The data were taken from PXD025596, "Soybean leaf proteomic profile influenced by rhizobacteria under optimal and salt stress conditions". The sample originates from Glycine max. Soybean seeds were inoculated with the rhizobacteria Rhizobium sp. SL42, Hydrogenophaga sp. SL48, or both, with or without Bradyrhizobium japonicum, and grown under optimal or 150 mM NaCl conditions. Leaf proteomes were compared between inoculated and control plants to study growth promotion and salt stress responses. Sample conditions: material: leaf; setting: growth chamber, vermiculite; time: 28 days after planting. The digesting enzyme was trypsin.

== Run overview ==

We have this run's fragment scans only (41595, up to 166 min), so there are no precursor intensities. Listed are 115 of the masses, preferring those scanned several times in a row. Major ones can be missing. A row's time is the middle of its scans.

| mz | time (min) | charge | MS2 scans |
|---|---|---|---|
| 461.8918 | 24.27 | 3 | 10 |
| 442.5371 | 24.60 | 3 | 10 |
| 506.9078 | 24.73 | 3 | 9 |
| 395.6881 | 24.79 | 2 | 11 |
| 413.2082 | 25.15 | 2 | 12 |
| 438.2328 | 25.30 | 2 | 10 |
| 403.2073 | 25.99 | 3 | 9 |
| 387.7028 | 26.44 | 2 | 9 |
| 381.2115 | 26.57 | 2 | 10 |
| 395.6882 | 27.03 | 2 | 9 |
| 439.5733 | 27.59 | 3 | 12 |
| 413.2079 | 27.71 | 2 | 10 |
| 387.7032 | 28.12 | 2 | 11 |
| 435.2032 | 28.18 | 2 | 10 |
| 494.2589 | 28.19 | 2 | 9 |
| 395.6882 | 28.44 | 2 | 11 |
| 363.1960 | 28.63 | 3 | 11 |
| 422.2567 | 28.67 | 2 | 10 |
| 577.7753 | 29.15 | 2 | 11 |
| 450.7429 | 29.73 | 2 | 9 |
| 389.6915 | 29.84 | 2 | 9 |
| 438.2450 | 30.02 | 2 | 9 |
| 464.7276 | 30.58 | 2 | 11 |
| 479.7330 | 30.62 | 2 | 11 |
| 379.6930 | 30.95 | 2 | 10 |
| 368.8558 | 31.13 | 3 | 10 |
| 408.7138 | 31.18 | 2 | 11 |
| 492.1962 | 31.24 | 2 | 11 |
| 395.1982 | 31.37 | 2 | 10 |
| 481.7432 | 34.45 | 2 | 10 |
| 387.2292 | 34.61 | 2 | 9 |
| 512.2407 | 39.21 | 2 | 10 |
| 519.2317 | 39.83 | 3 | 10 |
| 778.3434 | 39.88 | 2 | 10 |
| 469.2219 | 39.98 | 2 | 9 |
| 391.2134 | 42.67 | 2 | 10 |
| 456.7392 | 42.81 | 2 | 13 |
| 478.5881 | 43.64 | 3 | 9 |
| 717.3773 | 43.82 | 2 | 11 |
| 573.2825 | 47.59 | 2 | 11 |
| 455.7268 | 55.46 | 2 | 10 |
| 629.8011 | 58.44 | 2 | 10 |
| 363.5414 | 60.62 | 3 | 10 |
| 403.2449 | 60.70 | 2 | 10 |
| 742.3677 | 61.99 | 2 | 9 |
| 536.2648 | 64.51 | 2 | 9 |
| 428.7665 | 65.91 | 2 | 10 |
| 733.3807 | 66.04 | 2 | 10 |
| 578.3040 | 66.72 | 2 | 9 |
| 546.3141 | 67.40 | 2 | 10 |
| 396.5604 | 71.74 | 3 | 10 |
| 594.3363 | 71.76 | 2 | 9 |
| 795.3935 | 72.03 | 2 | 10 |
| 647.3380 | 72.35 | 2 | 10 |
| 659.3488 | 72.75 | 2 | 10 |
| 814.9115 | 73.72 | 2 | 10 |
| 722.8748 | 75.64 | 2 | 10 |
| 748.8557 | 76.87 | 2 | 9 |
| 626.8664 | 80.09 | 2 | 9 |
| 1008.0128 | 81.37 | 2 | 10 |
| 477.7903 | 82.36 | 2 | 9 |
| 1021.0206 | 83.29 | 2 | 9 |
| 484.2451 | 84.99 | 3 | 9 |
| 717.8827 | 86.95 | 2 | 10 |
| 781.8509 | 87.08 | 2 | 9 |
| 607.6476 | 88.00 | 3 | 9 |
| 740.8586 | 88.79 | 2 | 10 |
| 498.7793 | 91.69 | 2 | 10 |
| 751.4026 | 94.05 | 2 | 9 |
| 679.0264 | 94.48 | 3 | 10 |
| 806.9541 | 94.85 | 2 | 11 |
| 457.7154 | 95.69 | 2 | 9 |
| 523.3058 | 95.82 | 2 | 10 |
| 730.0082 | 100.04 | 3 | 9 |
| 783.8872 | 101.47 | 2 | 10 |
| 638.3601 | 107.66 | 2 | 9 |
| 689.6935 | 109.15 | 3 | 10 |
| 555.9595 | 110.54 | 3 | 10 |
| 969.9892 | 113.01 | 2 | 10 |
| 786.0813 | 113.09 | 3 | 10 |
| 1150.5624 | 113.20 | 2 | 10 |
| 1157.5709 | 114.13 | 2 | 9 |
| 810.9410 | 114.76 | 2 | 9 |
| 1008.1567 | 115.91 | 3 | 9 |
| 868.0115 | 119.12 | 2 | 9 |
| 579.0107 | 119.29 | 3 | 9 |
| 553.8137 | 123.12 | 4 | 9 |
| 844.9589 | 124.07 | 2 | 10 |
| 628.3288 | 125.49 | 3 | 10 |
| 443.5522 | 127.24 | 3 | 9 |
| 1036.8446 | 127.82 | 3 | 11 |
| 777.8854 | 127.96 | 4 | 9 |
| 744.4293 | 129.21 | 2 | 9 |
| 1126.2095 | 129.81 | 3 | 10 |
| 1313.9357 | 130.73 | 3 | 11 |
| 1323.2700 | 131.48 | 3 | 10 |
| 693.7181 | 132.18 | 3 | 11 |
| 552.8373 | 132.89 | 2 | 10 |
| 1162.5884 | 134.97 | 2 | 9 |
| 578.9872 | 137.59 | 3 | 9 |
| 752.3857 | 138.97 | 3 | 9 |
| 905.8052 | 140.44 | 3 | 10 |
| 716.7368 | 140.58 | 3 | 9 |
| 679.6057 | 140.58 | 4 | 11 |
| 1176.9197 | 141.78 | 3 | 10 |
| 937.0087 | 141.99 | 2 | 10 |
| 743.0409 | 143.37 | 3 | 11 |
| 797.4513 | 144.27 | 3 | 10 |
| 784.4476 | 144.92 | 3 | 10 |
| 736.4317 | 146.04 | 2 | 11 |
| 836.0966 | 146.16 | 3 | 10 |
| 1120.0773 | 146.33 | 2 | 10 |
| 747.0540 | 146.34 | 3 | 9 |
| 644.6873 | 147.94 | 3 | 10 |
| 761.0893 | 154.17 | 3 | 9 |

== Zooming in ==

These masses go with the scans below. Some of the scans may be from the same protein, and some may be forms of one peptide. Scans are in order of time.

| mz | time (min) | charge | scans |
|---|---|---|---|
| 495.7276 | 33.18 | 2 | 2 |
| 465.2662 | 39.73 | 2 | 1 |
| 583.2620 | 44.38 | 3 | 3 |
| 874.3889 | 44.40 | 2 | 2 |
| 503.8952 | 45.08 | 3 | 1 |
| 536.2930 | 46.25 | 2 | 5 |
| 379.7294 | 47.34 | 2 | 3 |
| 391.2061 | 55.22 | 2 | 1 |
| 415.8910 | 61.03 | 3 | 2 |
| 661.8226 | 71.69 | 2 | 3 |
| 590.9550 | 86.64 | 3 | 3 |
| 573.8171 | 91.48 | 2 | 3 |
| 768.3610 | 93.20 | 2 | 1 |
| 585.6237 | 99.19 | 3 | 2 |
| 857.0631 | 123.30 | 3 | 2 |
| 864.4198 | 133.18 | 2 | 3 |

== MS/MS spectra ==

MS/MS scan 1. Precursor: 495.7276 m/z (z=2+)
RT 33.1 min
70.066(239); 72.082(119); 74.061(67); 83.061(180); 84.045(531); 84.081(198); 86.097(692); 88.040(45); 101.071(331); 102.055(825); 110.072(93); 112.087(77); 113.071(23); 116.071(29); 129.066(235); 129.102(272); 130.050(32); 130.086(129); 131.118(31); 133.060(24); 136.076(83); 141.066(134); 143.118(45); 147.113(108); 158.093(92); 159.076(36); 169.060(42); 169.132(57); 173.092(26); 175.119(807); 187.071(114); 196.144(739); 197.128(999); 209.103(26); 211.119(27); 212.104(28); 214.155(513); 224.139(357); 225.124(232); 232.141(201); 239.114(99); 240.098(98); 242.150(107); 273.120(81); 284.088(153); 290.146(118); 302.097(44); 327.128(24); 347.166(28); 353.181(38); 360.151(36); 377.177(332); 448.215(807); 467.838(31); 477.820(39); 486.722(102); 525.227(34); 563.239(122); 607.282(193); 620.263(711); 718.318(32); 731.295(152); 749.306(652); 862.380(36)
Matched peaks: 175.119 is y1, 290.146 is y2, 377.177 is y3, 448.215 is y4, 563.239 is y5, 620.263 is y6, 749.306 is y7, 242.150 is b2, 158.093 is y1-NH3, 273.120 is y2-NH3, 360.151 is y3-NH3, 731.295 is y7-H2O, 224.139 is b2-H2O, 225.124 is b2-NH3, 353.181 is b3-H2O, 525.227 is b5-H2O, 101.071 is a1, 214.155 is a2, 486.722 is p-H2O(2+), 141.066 is int(AS-H2O), 159.076 is int(AS), 169.060 is int(EG-H2O), 187.071 is int(EG), 284.088 is int(EGD-H2O), 302.097 is int(EGD), 84.045 is Imm-E-H2O, 86.097 is Imm-L/I, 88.040 is Imm-D, 102.055 is Imm-E, 112.087 is Imm-R-NH3
Best hit: QLEGDASDR 99%
From: Apyrase (LOC100787491, A0A368UGT8)

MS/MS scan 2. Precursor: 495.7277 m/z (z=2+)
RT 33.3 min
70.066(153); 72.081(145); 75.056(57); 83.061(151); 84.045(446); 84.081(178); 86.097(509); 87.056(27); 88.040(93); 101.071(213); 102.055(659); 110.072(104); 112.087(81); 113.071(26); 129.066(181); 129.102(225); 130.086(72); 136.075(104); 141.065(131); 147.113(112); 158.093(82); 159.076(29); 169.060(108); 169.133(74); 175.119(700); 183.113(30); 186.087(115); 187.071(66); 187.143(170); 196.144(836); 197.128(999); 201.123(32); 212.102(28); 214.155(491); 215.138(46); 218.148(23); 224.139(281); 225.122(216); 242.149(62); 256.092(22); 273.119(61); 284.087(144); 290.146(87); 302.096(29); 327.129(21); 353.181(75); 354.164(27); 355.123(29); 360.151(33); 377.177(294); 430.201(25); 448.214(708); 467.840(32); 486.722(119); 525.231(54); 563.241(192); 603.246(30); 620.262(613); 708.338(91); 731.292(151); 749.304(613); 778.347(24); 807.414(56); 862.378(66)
Same precursor as scan 1 and at about the same time. Shared peaks include scan 1's b2, y1, y2, y3, y4, y5, y6 and y7.
Matched peaks: 175.119 is y1, 290.146 is y2, 377.177 is y3, 448.214 is y4, 563.241 is y5, 620.262 is y6, 749.304 is y7, 242.149 is b2, 158.093 is y1-NH3, 273.119 is y2-NH3, 360.151 is y3-NH3, 430.201 is y4-H2O, 731.292 is y7-H2O, 224.139 is b2-H2O, 225.122 is b2-NH3, 353.181 is b3-H2O, 354.164 is b3-NH3, 525.231 is b5-H2O, 101.071 is a1, 214.155 is a2, 486.722 is p-H2O(2+), 141.065 is int(AS-H2O), 159.076 is int(AS), 169.060 is int(EG-H2O), 187.071 is int(EG), 284.087 is int(EGD-H2O), 302.096 is int(EGD), 84.045 is Imm-E-H2O, 86.097 is Imm-L/I, 88.040 is Imm-D, 102.055 is Imm-E, 112.087 is Imm-R-NH3
Best hit: QLEGDASDR 99%
From: Apyrase (LOC100787491, A0A368UGT8)

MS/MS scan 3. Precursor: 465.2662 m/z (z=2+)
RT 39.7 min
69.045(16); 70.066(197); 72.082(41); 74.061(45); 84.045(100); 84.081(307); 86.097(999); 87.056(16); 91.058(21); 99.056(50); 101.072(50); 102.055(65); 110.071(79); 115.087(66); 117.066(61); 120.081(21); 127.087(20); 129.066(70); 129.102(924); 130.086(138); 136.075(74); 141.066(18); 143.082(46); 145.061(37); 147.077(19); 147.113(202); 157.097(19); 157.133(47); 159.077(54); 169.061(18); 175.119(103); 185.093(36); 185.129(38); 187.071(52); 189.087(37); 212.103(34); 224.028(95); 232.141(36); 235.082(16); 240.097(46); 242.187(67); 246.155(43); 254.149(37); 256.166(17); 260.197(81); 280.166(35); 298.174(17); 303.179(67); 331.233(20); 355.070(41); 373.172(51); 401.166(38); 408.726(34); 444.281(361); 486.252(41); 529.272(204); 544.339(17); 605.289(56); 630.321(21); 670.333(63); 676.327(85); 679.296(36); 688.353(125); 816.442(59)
Matched peaks: 147.113 is y1, 260.197 is y2, 444.281 is y4, 688.353 is y6, 816.442 is y7, 408.726 is y7(2+), 242.187 is b2, 486.252 is b4, 670.333 is b6, 129.102 is y1-H2O, 130.086 is y1-NH3, 280.166 is int(PSL-H2O), 298.174 is int(PSL), 373.172 is int(KED), 70.066 is Imm-P, 84.045 is Imm-E-H2O, 84.081 is Imm-K-NH3, 86.097 is Imm-L/I, 102.055 is Imm-E
Best hit: IKEDPSLK 90%
From: STI1/HOP DP domain-containing protein (LOC100784610, C6TLC2)

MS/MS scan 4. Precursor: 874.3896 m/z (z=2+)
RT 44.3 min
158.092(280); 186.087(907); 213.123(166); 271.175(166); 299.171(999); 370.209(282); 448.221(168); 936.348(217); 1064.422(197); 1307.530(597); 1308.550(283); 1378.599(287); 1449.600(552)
Matched peaks: 448.221 is y4, 936.348 is y8, 1307.530 is y12, 1378.599 is y13, 1449.600 is y14, 186.087 is b2, 299.171 is b3, 370.209 is b4, 158.092 is a2, 271.175 is a3
Best hit: NALAAGADKDEEDSEGR 90%
From: a variant or close relative of STI1/HOP DP domain-containing protein (LOC100784610, C6TLC2)

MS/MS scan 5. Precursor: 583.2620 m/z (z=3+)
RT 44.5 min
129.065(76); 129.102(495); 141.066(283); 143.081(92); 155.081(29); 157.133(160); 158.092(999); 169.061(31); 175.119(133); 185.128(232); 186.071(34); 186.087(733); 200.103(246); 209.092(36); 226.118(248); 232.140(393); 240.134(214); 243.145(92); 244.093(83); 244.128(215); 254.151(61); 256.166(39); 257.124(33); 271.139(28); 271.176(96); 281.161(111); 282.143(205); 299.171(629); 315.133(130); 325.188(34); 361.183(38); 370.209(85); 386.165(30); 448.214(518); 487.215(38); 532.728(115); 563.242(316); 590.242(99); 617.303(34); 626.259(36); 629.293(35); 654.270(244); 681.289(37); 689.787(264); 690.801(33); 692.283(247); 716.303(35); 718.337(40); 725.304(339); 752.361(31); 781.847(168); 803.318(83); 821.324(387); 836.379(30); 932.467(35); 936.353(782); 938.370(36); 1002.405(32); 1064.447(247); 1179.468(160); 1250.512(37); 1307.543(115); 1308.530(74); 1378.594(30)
The same neutral mass as scan 4, in a different charge state and at about the same time. Shared peaks include scan 4's b2, b3, b4, y4, y8 and y12.
Matched peaks: 175.119 is y1, 232.140 is y2, 361.183 is y3, 448.214 is y4, 563.242 is y5, 692.283 is y6, 821.324 is y7, 936.353 is y8, 1064.447 is y9, 532.728 is y9(2+), 1179.468 is y10, 590.242 is y10(2+), 1250.512 is y11, 1307.543 is y12, 654.270 is y12(2+), 689.787 is y13(2+), 725.304 is y14(2+), 781.847 is y15(2+), 186.087 is b2, 299.171 is b3, 370.209 is b4, 803.318 is y7-H2O, 716.303 is y14-H2O(2+), 169.061 is b2-NH3, 281.161 is b3-H2O, 282.143 is b3-NH3, 158.092 is a2, 271.176 is a3, 129.065 is int(AG), 143.081 is int(AA), 157.133 is int(AL-CO), 185.128 is int(AL), 200.103 is int(AAG), 244.093 is int(GAD), 244.128 is int(DK), 256.166 is int(ALA), 271.139 is int(AAGA)
Best hit: NALAAGADKDEEDSEGR 99%
From: a variant or close relative of STI1/HOP DP domain-containing protein (LOC100784610, C6TLC2)

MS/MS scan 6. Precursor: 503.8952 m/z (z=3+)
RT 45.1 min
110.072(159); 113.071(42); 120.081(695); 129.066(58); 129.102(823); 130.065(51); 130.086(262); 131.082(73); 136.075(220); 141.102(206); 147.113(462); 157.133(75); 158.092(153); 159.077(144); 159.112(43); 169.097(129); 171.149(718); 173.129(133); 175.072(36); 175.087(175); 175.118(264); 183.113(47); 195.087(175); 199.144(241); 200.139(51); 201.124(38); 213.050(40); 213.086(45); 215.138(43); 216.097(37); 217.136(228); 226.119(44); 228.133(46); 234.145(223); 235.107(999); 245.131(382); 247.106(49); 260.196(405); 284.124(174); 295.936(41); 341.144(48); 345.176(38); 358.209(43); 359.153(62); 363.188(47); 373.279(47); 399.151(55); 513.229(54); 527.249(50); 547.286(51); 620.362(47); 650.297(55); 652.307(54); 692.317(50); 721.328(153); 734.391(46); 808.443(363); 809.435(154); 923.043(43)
Matched peaks: 147.113 is y1, 234.145 is y2, 363.188 is y3, 650.297 is y6, 721.328 is y7, 129.102 is y1-H2O, 130.086 is y1-NH3, 345.176 is y3-H2O, 235.107 is a2, 284.124 is int(PAD), 358.209 is int(KAGT), 359.153 is int(DDK), 399.151 is int(PADD), 120.081 is Imm-F
Best hit: DFPADDKAGTEESK 90%
From: STI1/HOP DP domain-containing protein (LOC100784610, C6TLC2)

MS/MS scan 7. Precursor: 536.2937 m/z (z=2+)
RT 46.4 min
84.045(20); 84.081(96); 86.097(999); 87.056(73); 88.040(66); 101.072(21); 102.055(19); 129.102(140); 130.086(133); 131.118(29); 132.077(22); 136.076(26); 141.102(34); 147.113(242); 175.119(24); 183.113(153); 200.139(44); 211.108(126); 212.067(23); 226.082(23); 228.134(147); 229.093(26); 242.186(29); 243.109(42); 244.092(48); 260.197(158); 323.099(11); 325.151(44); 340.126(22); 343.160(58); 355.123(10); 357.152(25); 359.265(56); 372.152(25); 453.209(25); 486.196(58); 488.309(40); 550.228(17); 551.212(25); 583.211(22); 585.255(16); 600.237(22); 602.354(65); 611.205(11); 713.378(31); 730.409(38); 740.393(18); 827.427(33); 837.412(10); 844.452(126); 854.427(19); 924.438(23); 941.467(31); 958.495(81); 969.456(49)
Matched peaks: 147.113 is y1, 260.197 is y2, 359.265 is y3, 488.309 is y4, 602.354 is y5, 730.409 is y6, 844.452 is y7, 958.495 is y8, 228.134 is b2, 129.102 is y1-H2O, 130.086 is y1-NH3, 242.186 is y2-H2O, 713.378 is y6-NH3, 827.427 is y7-NH3, 941.467 is y8-NH3, 211.108 is b2-NH3, 325.151 is b3-NH3, 453.209 is b4-NH3, 200.139 is a2, 226.082 is int(NE-H2O), 229.093 is int(NN), 243.109 is int(NQ), 244.092 is int(NE), 343.160 is int(NEV), 357.152 is int(NNQ), 372.152 is int(QNE), 486.196 is int(NQNE), 84.045 is Imm-E-H2O, 84.081 is Imm-K-NH3, 86.097 is Imm-L/I, 87.056 is Imm-N, 101.072 is Imm-Q, 102.055 is Imm-E
Best hit: LNNQNEVLK 99%
From: STI1/HOP DP domain-containing protein (LOC100784610, C6TLC2)

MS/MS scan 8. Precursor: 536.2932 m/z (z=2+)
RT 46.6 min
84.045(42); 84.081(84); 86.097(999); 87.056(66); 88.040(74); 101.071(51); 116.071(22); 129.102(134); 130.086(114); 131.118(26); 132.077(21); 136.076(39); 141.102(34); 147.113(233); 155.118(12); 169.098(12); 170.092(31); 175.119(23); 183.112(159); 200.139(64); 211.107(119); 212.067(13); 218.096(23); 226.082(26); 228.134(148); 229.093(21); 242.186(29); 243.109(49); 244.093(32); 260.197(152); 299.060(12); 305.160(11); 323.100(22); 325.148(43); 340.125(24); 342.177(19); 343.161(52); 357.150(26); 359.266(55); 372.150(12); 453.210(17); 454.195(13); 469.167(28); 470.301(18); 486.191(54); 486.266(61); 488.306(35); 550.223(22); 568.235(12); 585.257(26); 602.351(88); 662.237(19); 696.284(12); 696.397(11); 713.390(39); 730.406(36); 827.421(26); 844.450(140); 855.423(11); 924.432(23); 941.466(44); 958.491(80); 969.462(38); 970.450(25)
Same precursor as scan 7 and at about the same time. Recurring here: scan 7's y1, y2, y3, y4, y5, y6, y7 and y8.
Matched peaks: 147.113 is y1, 260.197 is y2, 359.266 is y3, 488.306 is y4, 602.351 is y5, 730.406 is y6, 844.450 is y7, 958.491 is y8, 228.134 is b2, 342.177 is b3, 129.102 is y1-H2O, 130.086 is y1-NH3, 242.186 is y2-H2O, 470.301 is y4-H2O, 713.390 is y6-NH3, 827.421 is y7-NH3, 941.466 is y8-NH3, 211.107 is b2-NH3, 325.148 is b3-NH3, 453.210 is b4-NH3, 200.139 is a2, 226.082 is int(NE-H2O), 229.093 is int(NN), 243.109 is int(NQ), 244.093 is int(NE), 343.161 is int(NEV), 357.150 is int(NNQ), 372.150 is int(QNE), 486.191 is int(NQNE), 84.045 is Imm-E-H2O, 84.081 is Imm-K-NH3, 86.097 is Imm-L/I, 87.056 is Imm-N, 101.071 is Imm-Q
Best hit: LNNQNEVLK 99%
From: STI1/HOP DP domain-containing protein (LOC100784610, C6TLC2)

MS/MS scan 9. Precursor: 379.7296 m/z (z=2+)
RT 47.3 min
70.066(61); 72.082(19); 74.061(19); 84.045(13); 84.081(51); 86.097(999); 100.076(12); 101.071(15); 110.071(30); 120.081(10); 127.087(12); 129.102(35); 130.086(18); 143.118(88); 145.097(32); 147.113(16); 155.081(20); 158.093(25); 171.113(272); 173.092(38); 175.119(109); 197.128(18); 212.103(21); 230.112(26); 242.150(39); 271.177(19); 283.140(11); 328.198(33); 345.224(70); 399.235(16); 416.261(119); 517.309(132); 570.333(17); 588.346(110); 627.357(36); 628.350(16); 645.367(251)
Matched peaks: 175.119 is y1, 345.224 is y3, 416.261 is y4, 517.309 is y5, 588.346 is y6, 645.367 is y7, 171.113 is b2, 242.150 is b3, 158.093 is y1-NH3, 271.177 is y2-NH3, 328.198 is y3-NH3, 399.235 is y4-NH3, 570.333 is y6-H2O, 627.357 is y7-H2O, 143.118 is a2, 145.097 is int(AT-CO), 155.081 is int(AT-H2O), 173.092 is int(AT), 212.103 is int(GAT-H2O), 230.112 is int(GAT), 74.061 is Imm-T, 86.097 is Imm-L/I
Best hit: LGATAGLR 99%
From: Apyrase (LOC100787491, A0A368UGT8)

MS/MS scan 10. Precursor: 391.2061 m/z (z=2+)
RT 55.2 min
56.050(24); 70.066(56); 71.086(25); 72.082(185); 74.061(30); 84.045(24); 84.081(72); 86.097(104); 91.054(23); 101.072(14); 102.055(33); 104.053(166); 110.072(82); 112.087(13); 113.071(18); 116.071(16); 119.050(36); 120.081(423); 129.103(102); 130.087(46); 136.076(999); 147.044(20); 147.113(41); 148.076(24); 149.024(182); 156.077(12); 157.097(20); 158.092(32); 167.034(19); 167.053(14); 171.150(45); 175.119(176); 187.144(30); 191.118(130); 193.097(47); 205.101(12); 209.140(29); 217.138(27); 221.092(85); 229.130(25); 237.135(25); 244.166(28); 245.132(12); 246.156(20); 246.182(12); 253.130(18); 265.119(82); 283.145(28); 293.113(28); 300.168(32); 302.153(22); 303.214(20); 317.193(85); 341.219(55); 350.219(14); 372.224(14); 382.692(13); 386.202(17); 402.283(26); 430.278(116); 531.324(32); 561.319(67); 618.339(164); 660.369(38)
Matched peaks: 175.119 is y1, 246.156 is y2, 317.193 is y3, 430.278 is y4, 561.319 is y5, 618.339 is y6, 221.092 is b2, 158.092 is y1-NH3, 229.130 is y2-NH3, 300.168 is y3-NH3, 193.097 is a2, 382.692 is p-NH3(2+), 217.138 is int(ML-CO), 245.132 is int(ML), 302.153 is int(GML), 86.097 is Imm-L/I, 104.053 is Imm-M, 112.087 is Imm-R-NH3, 136.076 is Imm-Y
Best hit: YGMLAAR 99%
From: Apyrase (LOC100787491, A0A368UGT8)

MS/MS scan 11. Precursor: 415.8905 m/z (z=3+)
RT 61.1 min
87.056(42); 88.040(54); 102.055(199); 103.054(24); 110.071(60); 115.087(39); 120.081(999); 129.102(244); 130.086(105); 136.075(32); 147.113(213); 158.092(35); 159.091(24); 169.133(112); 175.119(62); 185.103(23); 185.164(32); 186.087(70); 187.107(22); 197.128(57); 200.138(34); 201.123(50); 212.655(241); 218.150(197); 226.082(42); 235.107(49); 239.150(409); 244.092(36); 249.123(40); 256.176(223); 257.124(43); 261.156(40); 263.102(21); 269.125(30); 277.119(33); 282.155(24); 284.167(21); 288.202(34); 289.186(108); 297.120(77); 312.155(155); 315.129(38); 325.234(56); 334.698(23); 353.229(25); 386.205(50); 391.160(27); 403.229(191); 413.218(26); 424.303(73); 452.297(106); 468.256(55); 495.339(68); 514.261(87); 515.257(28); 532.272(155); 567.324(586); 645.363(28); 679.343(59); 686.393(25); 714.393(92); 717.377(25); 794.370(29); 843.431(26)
Matched peaks: 147.113 is y1, 218.150 is y2, 289.186 is y3, 403.229 is y4, 532.272 is y5, 679.343 is y6, 794.370 is y7, 256.176 is b2, 353.229 is b3, 452.297 is b4, 567.324 is b5, 284.167 is b5(2+), 714.393 is b6, 843.431 is b7, 129.102 is y1-H2O, 130.086 is y1-NH3, 200.138 is y2-H2O, 201.123 is y2-NH3, 386.205 is y4-NH3, 514.261 is y5-H2O, 239.150 is b2-NH3, 120.081 is b2-NH3(2+), 413.218 is b7-H2O(2+), 325.234 is a3, 424.303 is a4, 686.393 is a6, 158.092 is int(NA-CO), 169.133 is int(PV-CO), 186.087 is int(NA), 197.128 is int(PV), 226.082 is int(EN-H2O), 235.107 is int(DF-CO), 244.092 is int(EN), 249.123 is int(FE-CO), 257.124 is int(NAA), 263.102 is int(DF), 277.119 is int(FE), 297.120 is int(ENA-H2O), 312.155 is int(PVD), 315.129 is int(ENA), 391.160 is int(FEN), 468.256 is int(RPVD), 87.056 is Imm-N, 88.040 is Imm-D, 102.055 is Imm-E
Best hit: VRPVDFENAAK 99%
From: Apyrase (LOC100787491, A0A368UGT8)

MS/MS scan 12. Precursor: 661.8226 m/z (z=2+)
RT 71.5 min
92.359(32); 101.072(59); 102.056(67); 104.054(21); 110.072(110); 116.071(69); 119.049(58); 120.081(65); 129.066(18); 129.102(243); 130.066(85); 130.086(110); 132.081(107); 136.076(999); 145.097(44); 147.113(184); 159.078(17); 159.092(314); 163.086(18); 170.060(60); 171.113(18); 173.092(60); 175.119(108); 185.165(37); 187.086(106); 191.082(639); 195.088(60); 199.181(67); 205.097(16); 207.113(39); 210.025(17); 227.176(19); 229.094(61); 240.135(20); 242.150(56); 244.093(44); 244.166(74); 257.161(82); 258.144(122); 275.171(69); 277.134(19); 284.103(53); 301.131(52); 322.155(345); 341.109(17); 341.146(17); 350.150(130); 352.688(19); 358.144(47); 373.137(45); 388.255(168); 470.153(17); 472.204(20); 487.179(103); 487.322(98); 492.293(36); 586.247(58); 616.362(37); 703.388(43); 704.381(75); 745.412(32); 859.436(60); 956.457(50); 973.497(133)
Matched peaks: 147.113 is y1, 275.171 is y2, 388.255 is y3, 487.322 is y4, 616.362 is y5, 745.412 is y6, 973.497 is y8, 350.150 is b2, 129.102 is y1-H2O, 130.086 is y1-NH3, 257.161 is y2-H2O, 258.144 is y2-NH3, 956.457 is y8-NH3, 322.155 is a2, 229.094 is int(NN), 242.150 is int(LQ), 244.093 is int(NE), 301.131 is int(WN), 373.137 is int(NEE), 472.204 is int(NEEV), 487.179 is int(NNEE), 101.072 is Imm-Q, 102.056 is Imm-E, 136.076 is Imm-Y, 159.092 is Imm-W
Best hit: YWNNEEVLQK 99%
From: STI1/HOP DP domain-containing protein (LOC100784610, C6TLC2)

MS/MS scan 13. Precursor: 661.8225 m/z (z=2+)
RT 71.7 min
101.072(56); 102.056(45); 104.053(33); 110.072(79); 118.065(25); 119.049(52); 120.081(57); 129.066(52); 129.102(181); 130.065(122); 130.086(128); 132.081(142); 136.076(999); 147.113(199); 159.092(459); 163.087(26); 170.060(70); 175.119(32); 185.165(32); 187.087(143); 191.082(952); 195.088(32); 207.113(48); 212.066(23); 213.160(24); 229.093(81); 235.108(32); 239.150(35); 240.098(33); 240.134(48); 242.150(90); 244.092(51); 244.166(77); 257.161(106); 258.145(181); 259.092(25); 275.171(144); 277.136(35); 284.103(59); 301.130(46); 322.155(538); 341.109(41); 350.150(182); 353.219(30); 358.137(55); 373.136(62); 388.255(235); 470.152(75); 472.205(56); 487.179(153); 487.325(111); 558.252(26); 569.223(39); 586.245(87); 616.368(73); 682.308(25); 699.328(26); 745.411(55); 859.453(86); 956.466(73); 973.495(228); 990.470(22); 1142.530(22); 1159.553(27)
Same precursor as scan 12 and at about the same time. The peaks in common include scan 12's b2, y1, y2, y3, y4, y5, y6 and y8.
Matched peaks: 147.113 is y1, 275.171 is y2, 388.255 is y3, 487.325 is y4, 616.368 is y5, 745.411 is y6, 859.453 is y7, 973.495 is y8, 350.150 is b2, 129.102 is y1-H2O, 130.086 is y1-NH3, 257.161 is y2-H2O, 258.145 is y2-NH3, 956.466 is y8-NH3, 322.155 is a2, 185.165 is int(VL-CO), 213.160 is int(VL), 229.093 is int(NN), 242.150 is int(LQ), 244.092 is int(NE), 259.092 is int(EE), 301.130 is int(WN), 358.137 is int(NNE), 373.136 is int(NEE), 472.205 is int(NEEV), 487.179 is int(NNEE), 101.072 is Imm-Q, 102.056 is Imm-E, 136.076 is Imm-Y, 159.092 is Imm-W
Best hit: YWNNEEVLQK 99%
From: STI1/HOP DP domain-containing protein (LOC100784610, C6TLC2)

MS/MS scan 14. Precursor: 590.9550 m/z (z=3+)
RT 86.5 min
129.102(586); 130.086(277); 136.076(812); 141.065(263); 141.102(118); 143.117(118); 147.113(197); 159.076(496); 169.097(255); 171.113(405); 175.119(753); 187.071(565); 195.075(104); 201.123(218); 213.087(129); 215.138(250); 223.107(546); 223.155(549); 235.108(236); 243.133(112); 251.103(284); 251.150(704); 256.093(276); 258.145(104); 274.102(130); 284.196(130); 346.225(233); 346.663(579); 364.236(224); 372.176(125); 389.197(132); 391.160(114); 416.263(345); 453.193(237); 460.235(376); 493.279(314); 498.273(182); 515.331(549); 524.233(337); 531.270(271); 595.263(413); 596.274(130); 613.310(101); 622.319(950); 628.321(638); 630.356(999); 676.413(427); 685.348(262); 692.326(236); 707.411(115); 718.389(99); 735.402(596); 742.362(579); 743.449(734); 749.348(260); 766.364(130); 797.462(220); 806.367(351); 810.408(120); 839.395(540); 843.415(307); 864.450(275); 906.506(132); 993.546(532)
Matched peaks: 175.119 is y1, 453.193 is y3, 524.233 is y4, 595.263 is y5, 692.326 is y6, 346.663 is y6(2+), 749.348 is y7, 806.367 is y8, 251.150 is b2, 364.236 is b3, 493.279 is b4, 622.319 is b5, 735.402 is b6, 864.450 is b7, 389.197 is y3-CH4SO, 460.235 is y4-CH4SO, 628.321 is y6-CH4SO, 685.348 is y7-CH4SO, 742.362 is y8-CH4SO, 843.415 is y9-CH4SO, 346.225 is b3-H2O, 531.270 is b10-H2O(2+), 223.155 is a2, 707.411 is a6, 372.176 is int(LEE)
Best hit: HILEEIETGGPAAMM[Oxidation]R 55%; alternatively HILEEIETGGPAAM[Oxidation]MR 45%
These differ only in where the modification sits.
From: STI1/HOP DP domain-containing protein (LOC100784610, C6TLC2)

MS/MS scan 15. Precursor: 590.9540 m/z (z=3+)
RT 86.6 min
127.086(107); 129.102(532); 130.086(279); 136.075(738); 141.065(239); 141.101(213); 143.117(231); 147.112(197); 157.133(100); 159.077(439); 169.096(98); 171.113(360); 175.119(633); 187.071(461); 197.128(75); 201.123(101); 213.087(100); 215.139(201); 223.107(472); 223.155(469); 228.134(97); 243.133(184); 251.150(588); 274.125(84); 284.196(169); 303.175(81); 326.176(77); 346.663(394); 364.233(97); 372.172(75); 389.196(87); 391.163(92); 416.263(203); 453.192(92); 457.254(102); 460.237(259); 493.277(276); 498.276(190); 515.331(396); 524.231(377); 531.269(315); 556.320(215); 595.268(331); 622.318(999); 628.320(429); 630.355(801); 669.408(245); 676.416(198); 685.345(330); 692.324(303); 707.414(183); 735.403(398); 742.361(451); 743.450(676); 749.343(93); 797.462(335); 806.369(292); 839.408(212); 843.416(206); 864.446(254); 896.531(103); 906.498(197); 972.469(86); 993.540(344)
Matched peaks: 175.119 is y1, 453.192 is y3, 524.231 is y4, 595.268 is y5, 692.324 is y6, 346.663 is y6(2+), 749.343 is y7, 806.369 is y8, 251.150 is b2, 364.233 is b3, 493.277 is b4, 622.318 is b5, 735.403 is b6, 864.446 is b7, 389.196 is y3-CH4SO, 460.237 is y4-CH4SO, 628.320 is y6-CH4SO, 685.345 is y7-CH4SO, 742.361 is y8-CH4SO, 843.416 is y9-CH4SO, 531.269 is b10-H2O(2+), 223.155 is a2
Best hit: HILEEIETGGPAAMM[Oxidation]R 60%; alternatively HILEEIETGGPAAM[Oxidation]MR 40%
These differ only in where the modification sits.
From: STI1/HOP DP domain-containing protein (LOC100784610, C6TLC2)

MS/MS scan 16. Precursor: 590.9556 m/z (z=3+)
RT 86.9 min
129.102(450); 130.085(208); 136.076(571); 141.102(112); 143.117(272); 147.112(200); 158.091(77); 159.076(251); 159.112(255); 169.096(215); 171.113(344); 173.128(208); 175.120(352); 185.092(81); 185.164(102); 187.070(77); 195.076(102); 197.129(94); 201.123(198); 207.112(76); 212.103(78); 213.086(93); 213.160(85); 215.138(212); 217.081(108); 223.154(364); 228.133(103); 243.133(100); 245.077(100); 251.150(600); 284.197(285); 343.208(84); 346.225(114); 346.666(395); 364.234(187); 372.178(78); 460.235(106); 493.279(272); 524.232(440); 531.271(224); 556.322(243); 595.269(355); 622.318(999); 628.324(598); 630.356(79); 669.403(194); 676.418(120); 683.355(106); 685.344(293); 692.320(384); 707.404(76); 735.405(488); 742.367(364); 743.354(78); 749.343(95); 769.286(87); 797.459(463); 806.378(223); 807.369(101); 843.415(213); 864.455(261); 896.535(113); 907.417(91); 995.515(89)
Matched peaks: 175.120 is y1, 524.232 is y4, 595.269 is y5, 692.320 is y6, 346.666 is y6(2+), 749.343 is y7, 806.378 is y8, 907.417 is y9, 251.150 is b2, 364.234 is b3, 493.279 is b4, 622.318 is b5, 735.405 is b6, 864.455 is b7, 158.091 is y1-NH3, 460.235 is y4-CH4SO, 628.324 is y6-CH4SO, 685.344 is y7-CH4SO, 742.367 is y8-CH4SO, 843.415 is y9-CH4SO, 346.225 is b3-H2O, 531.271 is b10-H2O(2+), 223.154 is a2, 141.102 is int(PA-CO), 159.076 is int(TG), 169.096 is int(PA), 212.103 is int(GGP), 215.138 is int(LE-CO), 243.133 is int(LE), 372.178 is int(LEE)
Best hit: HILEEIETGGPAAMM[Oxidation]R 55%; alternatively HILEEIETGGPAAM[Oxidation]MR 40%
These differ only in where the modification sits.
From: STI1/HOP DP domain-containing protein (LOC100784610, C6TLC2)

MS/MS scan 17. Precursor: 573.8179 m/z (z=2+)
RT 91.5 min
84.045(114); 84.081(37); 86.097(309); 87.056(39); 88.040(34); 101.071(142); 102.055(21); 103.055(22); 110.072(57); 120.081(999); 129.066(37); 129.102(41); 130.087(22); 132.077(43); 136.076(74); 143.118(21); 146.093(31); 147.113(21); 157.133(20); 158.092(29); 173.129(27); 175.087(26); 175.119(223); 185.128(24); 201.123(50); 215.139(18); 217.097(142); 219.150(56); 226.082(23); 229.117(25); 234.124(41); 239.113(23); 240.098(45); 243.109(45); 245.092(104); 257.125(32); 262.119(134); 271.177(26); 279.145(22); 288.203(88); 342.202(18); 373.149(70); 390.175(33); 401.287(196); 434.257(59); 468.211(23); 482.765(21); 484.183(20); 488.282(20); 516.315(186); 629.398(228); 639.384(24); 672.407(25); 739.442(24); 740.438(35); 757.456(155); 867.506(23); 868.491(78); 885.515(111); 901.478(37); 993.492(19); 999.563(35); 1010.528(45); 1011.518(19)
Matched peaks: 175.119 is y1, 288.203 is y2, 401.287 is y3, 516.315 is y4, 629.398 is y5, 757.456 is y6, 885.515 is y7, 999.563 is y8, 262.119 is b2, 390.175 is b3, 158.092 is y1-NH3, 271.177 is y2-NH3, 739.442 is y6-H2O, 867.506 is y7-H2O, 868.491 is y7-NH3, 434.257 is y7-H2O(2+), 245.092 is b2-NH3, 373.149 is b3-NH3, 234.124 is a2, 201.123 is int(LD-CO), 229.117 is int(LD), 243.109 is int(NQ), 257.125 is int(QQ), 342.202 is int(LDL), 84.045 is Imm-Q-NH3, 86.097 is Imm-L/I, 87.056 is Imm-N, 88.040 is Imm-D, 101.071 is Imm-Q, 120.081 is Imm-F
Best hit: FNQQLDLLR 99%
From: Apyrase (LOC100787491, A0A368UGT8)

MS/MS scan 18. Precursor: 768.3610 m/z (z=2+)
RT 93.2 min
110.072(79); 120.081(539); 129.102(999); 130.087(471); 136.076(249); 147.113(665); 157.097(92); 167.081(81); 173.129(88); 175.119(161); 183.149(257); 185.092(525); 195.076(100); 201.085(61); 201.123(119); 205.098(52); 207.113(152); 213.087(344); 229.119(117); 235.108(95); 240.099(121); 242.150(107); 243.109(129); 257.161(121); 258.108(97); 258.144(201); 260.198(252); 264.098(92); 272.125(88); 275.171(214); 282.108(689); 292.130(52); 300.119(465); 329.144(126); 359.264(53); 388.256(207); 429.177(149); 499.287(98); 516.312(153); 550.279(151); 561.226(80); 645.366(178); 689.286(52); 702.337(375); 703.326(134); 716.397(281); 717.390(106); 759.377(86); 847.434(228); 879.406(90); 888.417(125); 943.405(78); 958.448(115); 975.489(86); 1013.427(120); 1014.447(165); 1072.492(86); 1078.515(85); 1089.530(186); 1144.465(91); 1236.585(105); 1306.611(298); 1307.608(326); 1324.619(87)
Matched peaks: 147.113 is y1, 275.171 is y2, 388.256 is y3, 516.312 is y4, 645.366 is y5, 716.397 is y6, 847.434 is y7, 975.489 is y8, 1089.530 is y9, 1236.585 is y10, 213.087 is b2, 300.119 is b3, 561.226 is b5, 689.286 is b6, 129.102 is y1-H2O, 130.087 is y1-NH3, 257.161 is y2-H2O, 258.144 is y2-NH3, 499.287 is y4-NH3, 958.448 is y8-NH3, 1072.492 is y9-NH3, 1306.611 is y11-NH3, 702.337 is y12-NH3(2+), 195.076 is b2-H2O, 282.108 is b3-H2O, 429.177 is b4-H2O, 185.092 is a2, 272.125 is a3, 201.085 is int(AE), 207.113 is int(SF-CO), 235.108 is int(SF), 240.099 is int(EQ-H2O), 242.150 is int(QL), 243.109 is int(NQ), 258.108 is int(EQ), 329.144 is int(AEQ), 120.081 is Imm-F, 1307.608 is y11-NH3+i
Best hit: DPSFNQMAEQLQK 99%
From: STI1/HOP DP domain-containing protein (LOC100784610, C6TLC2)

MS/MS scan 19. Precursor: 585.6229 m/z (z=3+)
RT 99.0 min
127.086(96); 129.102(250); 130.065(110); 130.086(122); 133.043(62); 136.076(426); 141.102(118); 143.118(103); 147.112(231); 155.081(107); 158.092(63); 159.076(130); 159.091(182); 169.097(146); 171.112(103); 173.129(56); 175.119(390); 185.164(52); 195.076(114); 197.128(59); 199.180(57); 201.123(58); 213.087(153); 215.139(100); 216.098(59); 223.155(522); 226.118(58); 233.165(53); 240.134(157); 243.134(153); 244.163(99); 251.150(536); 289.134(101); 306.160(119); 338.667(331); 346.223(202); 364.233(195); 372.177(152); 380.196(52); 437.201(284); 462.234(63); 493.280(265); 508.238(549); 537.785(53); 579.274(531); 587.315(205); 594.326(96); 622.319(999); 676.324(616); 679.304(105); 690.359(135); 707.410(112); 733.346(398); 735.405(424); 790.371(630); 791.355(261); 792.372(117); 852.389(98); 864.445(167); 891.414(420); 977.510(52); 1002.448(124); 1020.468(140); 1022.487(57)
Matched peaks: 175.119 is y1, 306.160 is y2, 437.201 is y3, 508.238 is y4, 579.274 is y5, 676.324 is y6, 338.667 is y6(2+), 733.346 is y7, 790.371 is y8, 891.414 is y9, 1020.468 is y10, 251.150 is b2, 364.233 is b3, 493.280 is b4, 622.319 is b5, 735.405 is b6, 864.445 is b7, 158.092 is y1-NH3, 289.134 is y2-NH3, 1002.448 is y10-H2O, 346.223 is b3-H2O, 223.155 is a2, 594.326 is a5, 707.410 is a6, 127.086 is int(GP-CO), 141.102 is int(PA-CO), 155.081 is int(GP), 159.076 is int(TG), 169.097 is int(PA), 215.139 is int(LE-CO), 216.098 is int(TGG), 226.118 is int(GPA), 240.134 is int(PAA), 243.134 is int(LE), 372.177 is int(LEE)
Best hit: HILEEIETGGPAAMMR 99%
From: STI1/HOP DP domain-containing protein (LOC100784610, C6TLC2)

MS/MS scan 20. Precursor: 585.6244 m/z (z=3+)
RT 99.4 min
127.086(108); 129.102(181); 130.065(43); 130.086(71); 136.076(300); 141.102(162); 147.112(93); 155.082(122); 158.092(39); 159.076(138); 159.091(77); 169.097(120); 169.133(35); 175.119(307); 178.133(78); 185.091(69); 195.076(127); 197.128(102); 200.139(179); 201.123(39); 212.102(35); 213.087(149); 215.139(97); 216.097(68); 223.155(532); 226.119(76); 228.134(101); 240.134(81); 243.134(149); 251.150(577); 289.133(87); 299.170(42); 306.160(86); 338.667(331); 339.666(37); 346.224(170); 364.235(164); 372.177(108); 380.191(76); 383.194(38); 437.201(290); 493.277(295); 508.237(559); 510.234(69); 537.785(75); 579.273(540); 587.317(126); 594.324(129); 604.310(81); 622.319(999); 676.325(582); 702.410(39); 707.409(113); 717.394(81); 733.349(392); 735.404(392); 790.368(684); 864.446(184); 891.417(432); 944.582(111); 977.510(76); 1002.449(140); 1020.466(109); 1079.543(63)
The same precursor as scan 19 and at about the same time. Shared peaks include scan 19's y4, y5, y6, y6(2+), y7, y8, y9 and y10.
Matched peaks: 175.119 is y1, 306.160 is y2, 437.201 is y3, 508.237 is y4, 579.273 is y5, 676.325 is y6, 338.667 is y6(2+), 733.349 is y7, 790.368 is y8, 891.417 is y9, 1020.466 is y10, 251.150 is b2, 364.235 is b3, 493.277 is b4, 622.319 is b5, 735.404 is b6, 864.446 is b7, 1079.543 is b10, 158.092 is y1-NH3, 289.133 is y2-NH3, 1002.449 is y10-H2O, 346.224 is b3-H2O, 604.310 is b5-H2O, 717.394 is b6-H2O, 223.155 is a2, 594.324 is a5, 707.409 is a6, 127.086 is int(GP-CO), 141.102 is int(PA-CO), 155.082 is int(GP), 159.076 is int(TG), 169.097 is int(PA), 212.102 is int(GGP), 215.139 is int(LE-CO), 216.097 is int(TGG), 226.119 is int(GPA), 240.134 is int(PAA), 243.134 is int(LE), 372.177 is int(LEE)
Best hit: HILEEIETGGPAAMMR 99%
From: STI1/HOP DP domain-containing protein (LOC100784610, C6TLC2)

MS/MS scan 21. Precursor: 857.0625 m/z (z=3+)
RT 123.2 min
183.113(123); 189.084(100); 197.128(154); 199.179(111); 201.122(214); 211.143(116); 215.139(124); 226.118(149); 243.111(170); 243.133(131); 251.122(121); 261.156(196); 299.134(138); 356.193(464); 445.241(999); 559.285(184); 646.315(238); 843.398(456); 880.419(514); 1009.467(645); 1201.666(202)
Matched peaks: 261.156 is y2, 445.241 is y4, 559.285 is y5, 646.315 is y6, 880.419 is y8, 1009.467 is y9, 356.193 is b4, 843.398 is b8, 215.139 is int(LE-CO), 243.111 is int(GNA), 243.133 is int(LE), 299.134 is int(SNP)
Best hit: LGNALMQDPSMSAMLESFSNPSNK 90%
From: STI1/HOP DP domain-containing protein (LOC100784610, C6TLC2)

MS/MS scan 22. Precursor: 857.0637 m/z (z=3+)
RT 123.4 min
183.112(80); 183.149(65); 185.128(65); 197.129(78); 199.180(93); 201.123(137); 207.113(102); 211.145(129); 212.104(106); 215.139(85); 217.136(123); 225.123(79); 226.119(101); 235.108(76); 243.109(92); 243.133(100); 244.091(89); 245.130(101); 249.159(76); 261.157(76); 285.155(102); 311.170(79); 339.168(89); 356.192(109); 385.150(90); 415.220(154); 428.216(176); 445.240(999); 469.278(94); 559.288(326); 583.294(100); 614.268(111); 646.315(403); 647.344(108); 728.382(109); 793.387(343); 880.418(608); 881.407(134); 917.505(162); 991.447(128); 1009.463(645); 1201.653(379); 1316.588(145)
Same precursor as scan 21 and at about the same time. Recurring here: that scan's b4, y2, y4, y5, y6, y8 and y9.
Matched peaks: 261.157 is y2, 445.240 is y4, 559.288 is y5, 646.315 is y6, 793.387 is y7, 880.418 is y8, 1009.463 is y9, 285.155 is b3, 356.192 is b4, 469.278 is b5, 728.382 is b7, 1316.588 is b13, 428.216 is y4-NH3, 991.447 is y9-H2O, 339.168 is b4-NH3, 583.294 is b6-NH3, 185.128 is int(AL), 207.113 is int(SF-CO), 212.104 is int(NP), 215.139 is int(LE-CO), 217.136 is int(LM-CO), 225.123 is int(LE-H2O), 235.108 is int(SF), 243.109 is int(GNA), 243.133 is int(LE), 244.091 is int(QD), 245.130 is int(LM)
Best hit: LGNALMQDPSMSAMLESFSNPSNK 99%
From: STI1/HOP DP domain-containing protein (LOC100784610, C6TLC2)

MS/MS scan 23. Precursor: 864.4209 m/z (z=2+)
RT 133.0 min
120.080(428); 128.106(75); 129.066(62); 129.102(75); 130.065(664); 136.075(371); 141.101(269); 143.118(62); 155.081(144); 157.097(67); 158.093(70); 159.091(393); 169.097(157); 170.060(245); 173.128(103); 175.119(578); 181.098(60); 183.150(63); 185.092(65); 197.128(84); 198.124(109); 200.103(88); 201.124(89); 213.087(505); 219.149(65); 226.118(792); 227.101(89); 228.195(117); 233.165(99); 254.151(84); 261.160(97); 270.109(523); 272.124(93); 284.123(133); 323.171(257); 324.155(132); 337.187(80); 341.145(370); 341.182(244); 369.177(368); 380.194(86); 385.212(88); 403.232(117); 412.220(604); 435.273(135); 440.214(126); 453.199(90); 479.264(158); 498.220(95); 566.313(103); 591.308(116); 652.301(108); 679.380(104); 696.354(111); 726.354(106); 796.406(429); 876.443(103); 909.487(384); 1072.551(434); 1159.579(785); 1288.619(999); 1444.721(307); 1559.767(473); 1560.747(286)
Matched peaks: 175.119 is y1, 435.273 is y3, 566.313 is y4, 796.406 is y6, 909.487 is y7, 1072.551 is y8, 1159.579 is y9, 1288.619 is y10, 1444.721 is y12, 169.097 is b2, 284.123 is b3, 341.145 is b4, 440.214 is b5, 158.093 is y1-NH3, 141.101 is a2, 412.220 is a5, 129.102 is int(GV-CO), 157.097 is int(GV), 185.092 is int(PD-CO), 213.087 is int(PD), 233.165 is int(FL-CO), 261.160 is int(FL), 270.109 is int(PDG), 272.124 is int(DGV), 369.177 is int(PDGV), 498.220 is int(PDGVE), 120.080 is Imm-F, 136.075 is Imm-Y
Best hit: APDGVESYITEMFLR 99%
From: Apyrase (LOC100787491, A0A368UGT8)

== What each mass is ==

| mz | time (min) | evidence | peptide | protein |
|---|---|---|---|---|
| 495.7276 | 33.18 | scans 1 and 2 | QLEGDASDR | Apyrase (A0A368UGT8) |
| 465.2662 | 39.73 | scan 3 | IKEDPSLK | STI1/HOP DP domain-containing protein (C6TLC2) |
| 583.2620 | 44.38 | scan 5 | NALAAGADKDEEDSEGR | a variant or close relative of STI1/HOP DP domain-containing protein (C6TLC2) |
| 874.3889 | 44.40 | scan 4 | NALAAGADKDEEDSEGR | a variant or close relative of STI1/HOP DP domain-containing protein (C6TLC2) |
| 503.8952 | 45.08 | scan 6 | DFPADDKAGTEESK | STI1/HOP DP domain-containing protein (C6TLC2) |
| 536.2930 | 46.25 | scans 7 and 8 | LNNQNEVLK | STI1/HOP DP domain-containing protein (C6TLC2) |
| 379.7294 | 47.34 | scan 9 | LGATAGLR | Apyrase (A0A368UGT8) |
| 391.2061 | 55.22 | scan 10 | YGMLAAR | Apyrase (A0A368UGT8) |
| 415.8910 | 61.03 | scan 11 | VRPVDFENAAK | Apyrase (A0A368UGT8) |
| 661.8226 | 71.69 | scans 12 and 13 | YWNNEEVLQK | STI1/HOP DP domain-containing protein (C6TLC2) |
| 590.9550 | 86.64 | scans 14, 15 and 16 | HILEEIETGGPAAMM[Oxidation]R (site uncertain) | STI1/HOP DP domain-containing protein (C6TLC2) |
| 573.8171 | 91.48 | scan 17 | FNQQLDLLR | Apyrase (A0A368UGT8) |
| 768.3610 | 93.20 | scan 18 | DPSFNQMAEQLQK | STI1/HOP DP domain-containing protein (C6TLC2) |
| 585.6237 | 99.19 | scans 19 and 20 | HILEEIETGGPAAMMR | STI1/HOP DP domain-containing protein (C6TLC2) |
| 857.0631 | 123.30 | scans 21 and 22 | LGNALMQDPSMSAMLESFSNPSNK | STI1/HOP DP domain-containing protein (C6TLC2) |
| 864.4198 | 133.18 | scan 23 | APDGVESYITEMFLR | Apyrase (A0A368UGT8) |

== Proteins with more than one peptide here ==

- Scans 1, 2, 9, 10, 11, 17 and 23: 6 peptides of Apyrase (LOC100787491, A0A368UGT8). These scans cover residues 72-80, 132-148, 228-242, 256-262 and 366-376 of its 463 residues.
- Scans 3, 4, 5, 6, 7, 8, 12, 13, 14, 15, 16, 18, 19, 20, 21 and 22: 8 peptides of STI1/HOP DP domain-containing protein (LOC100784610, C6TLC2) or of its close relatives.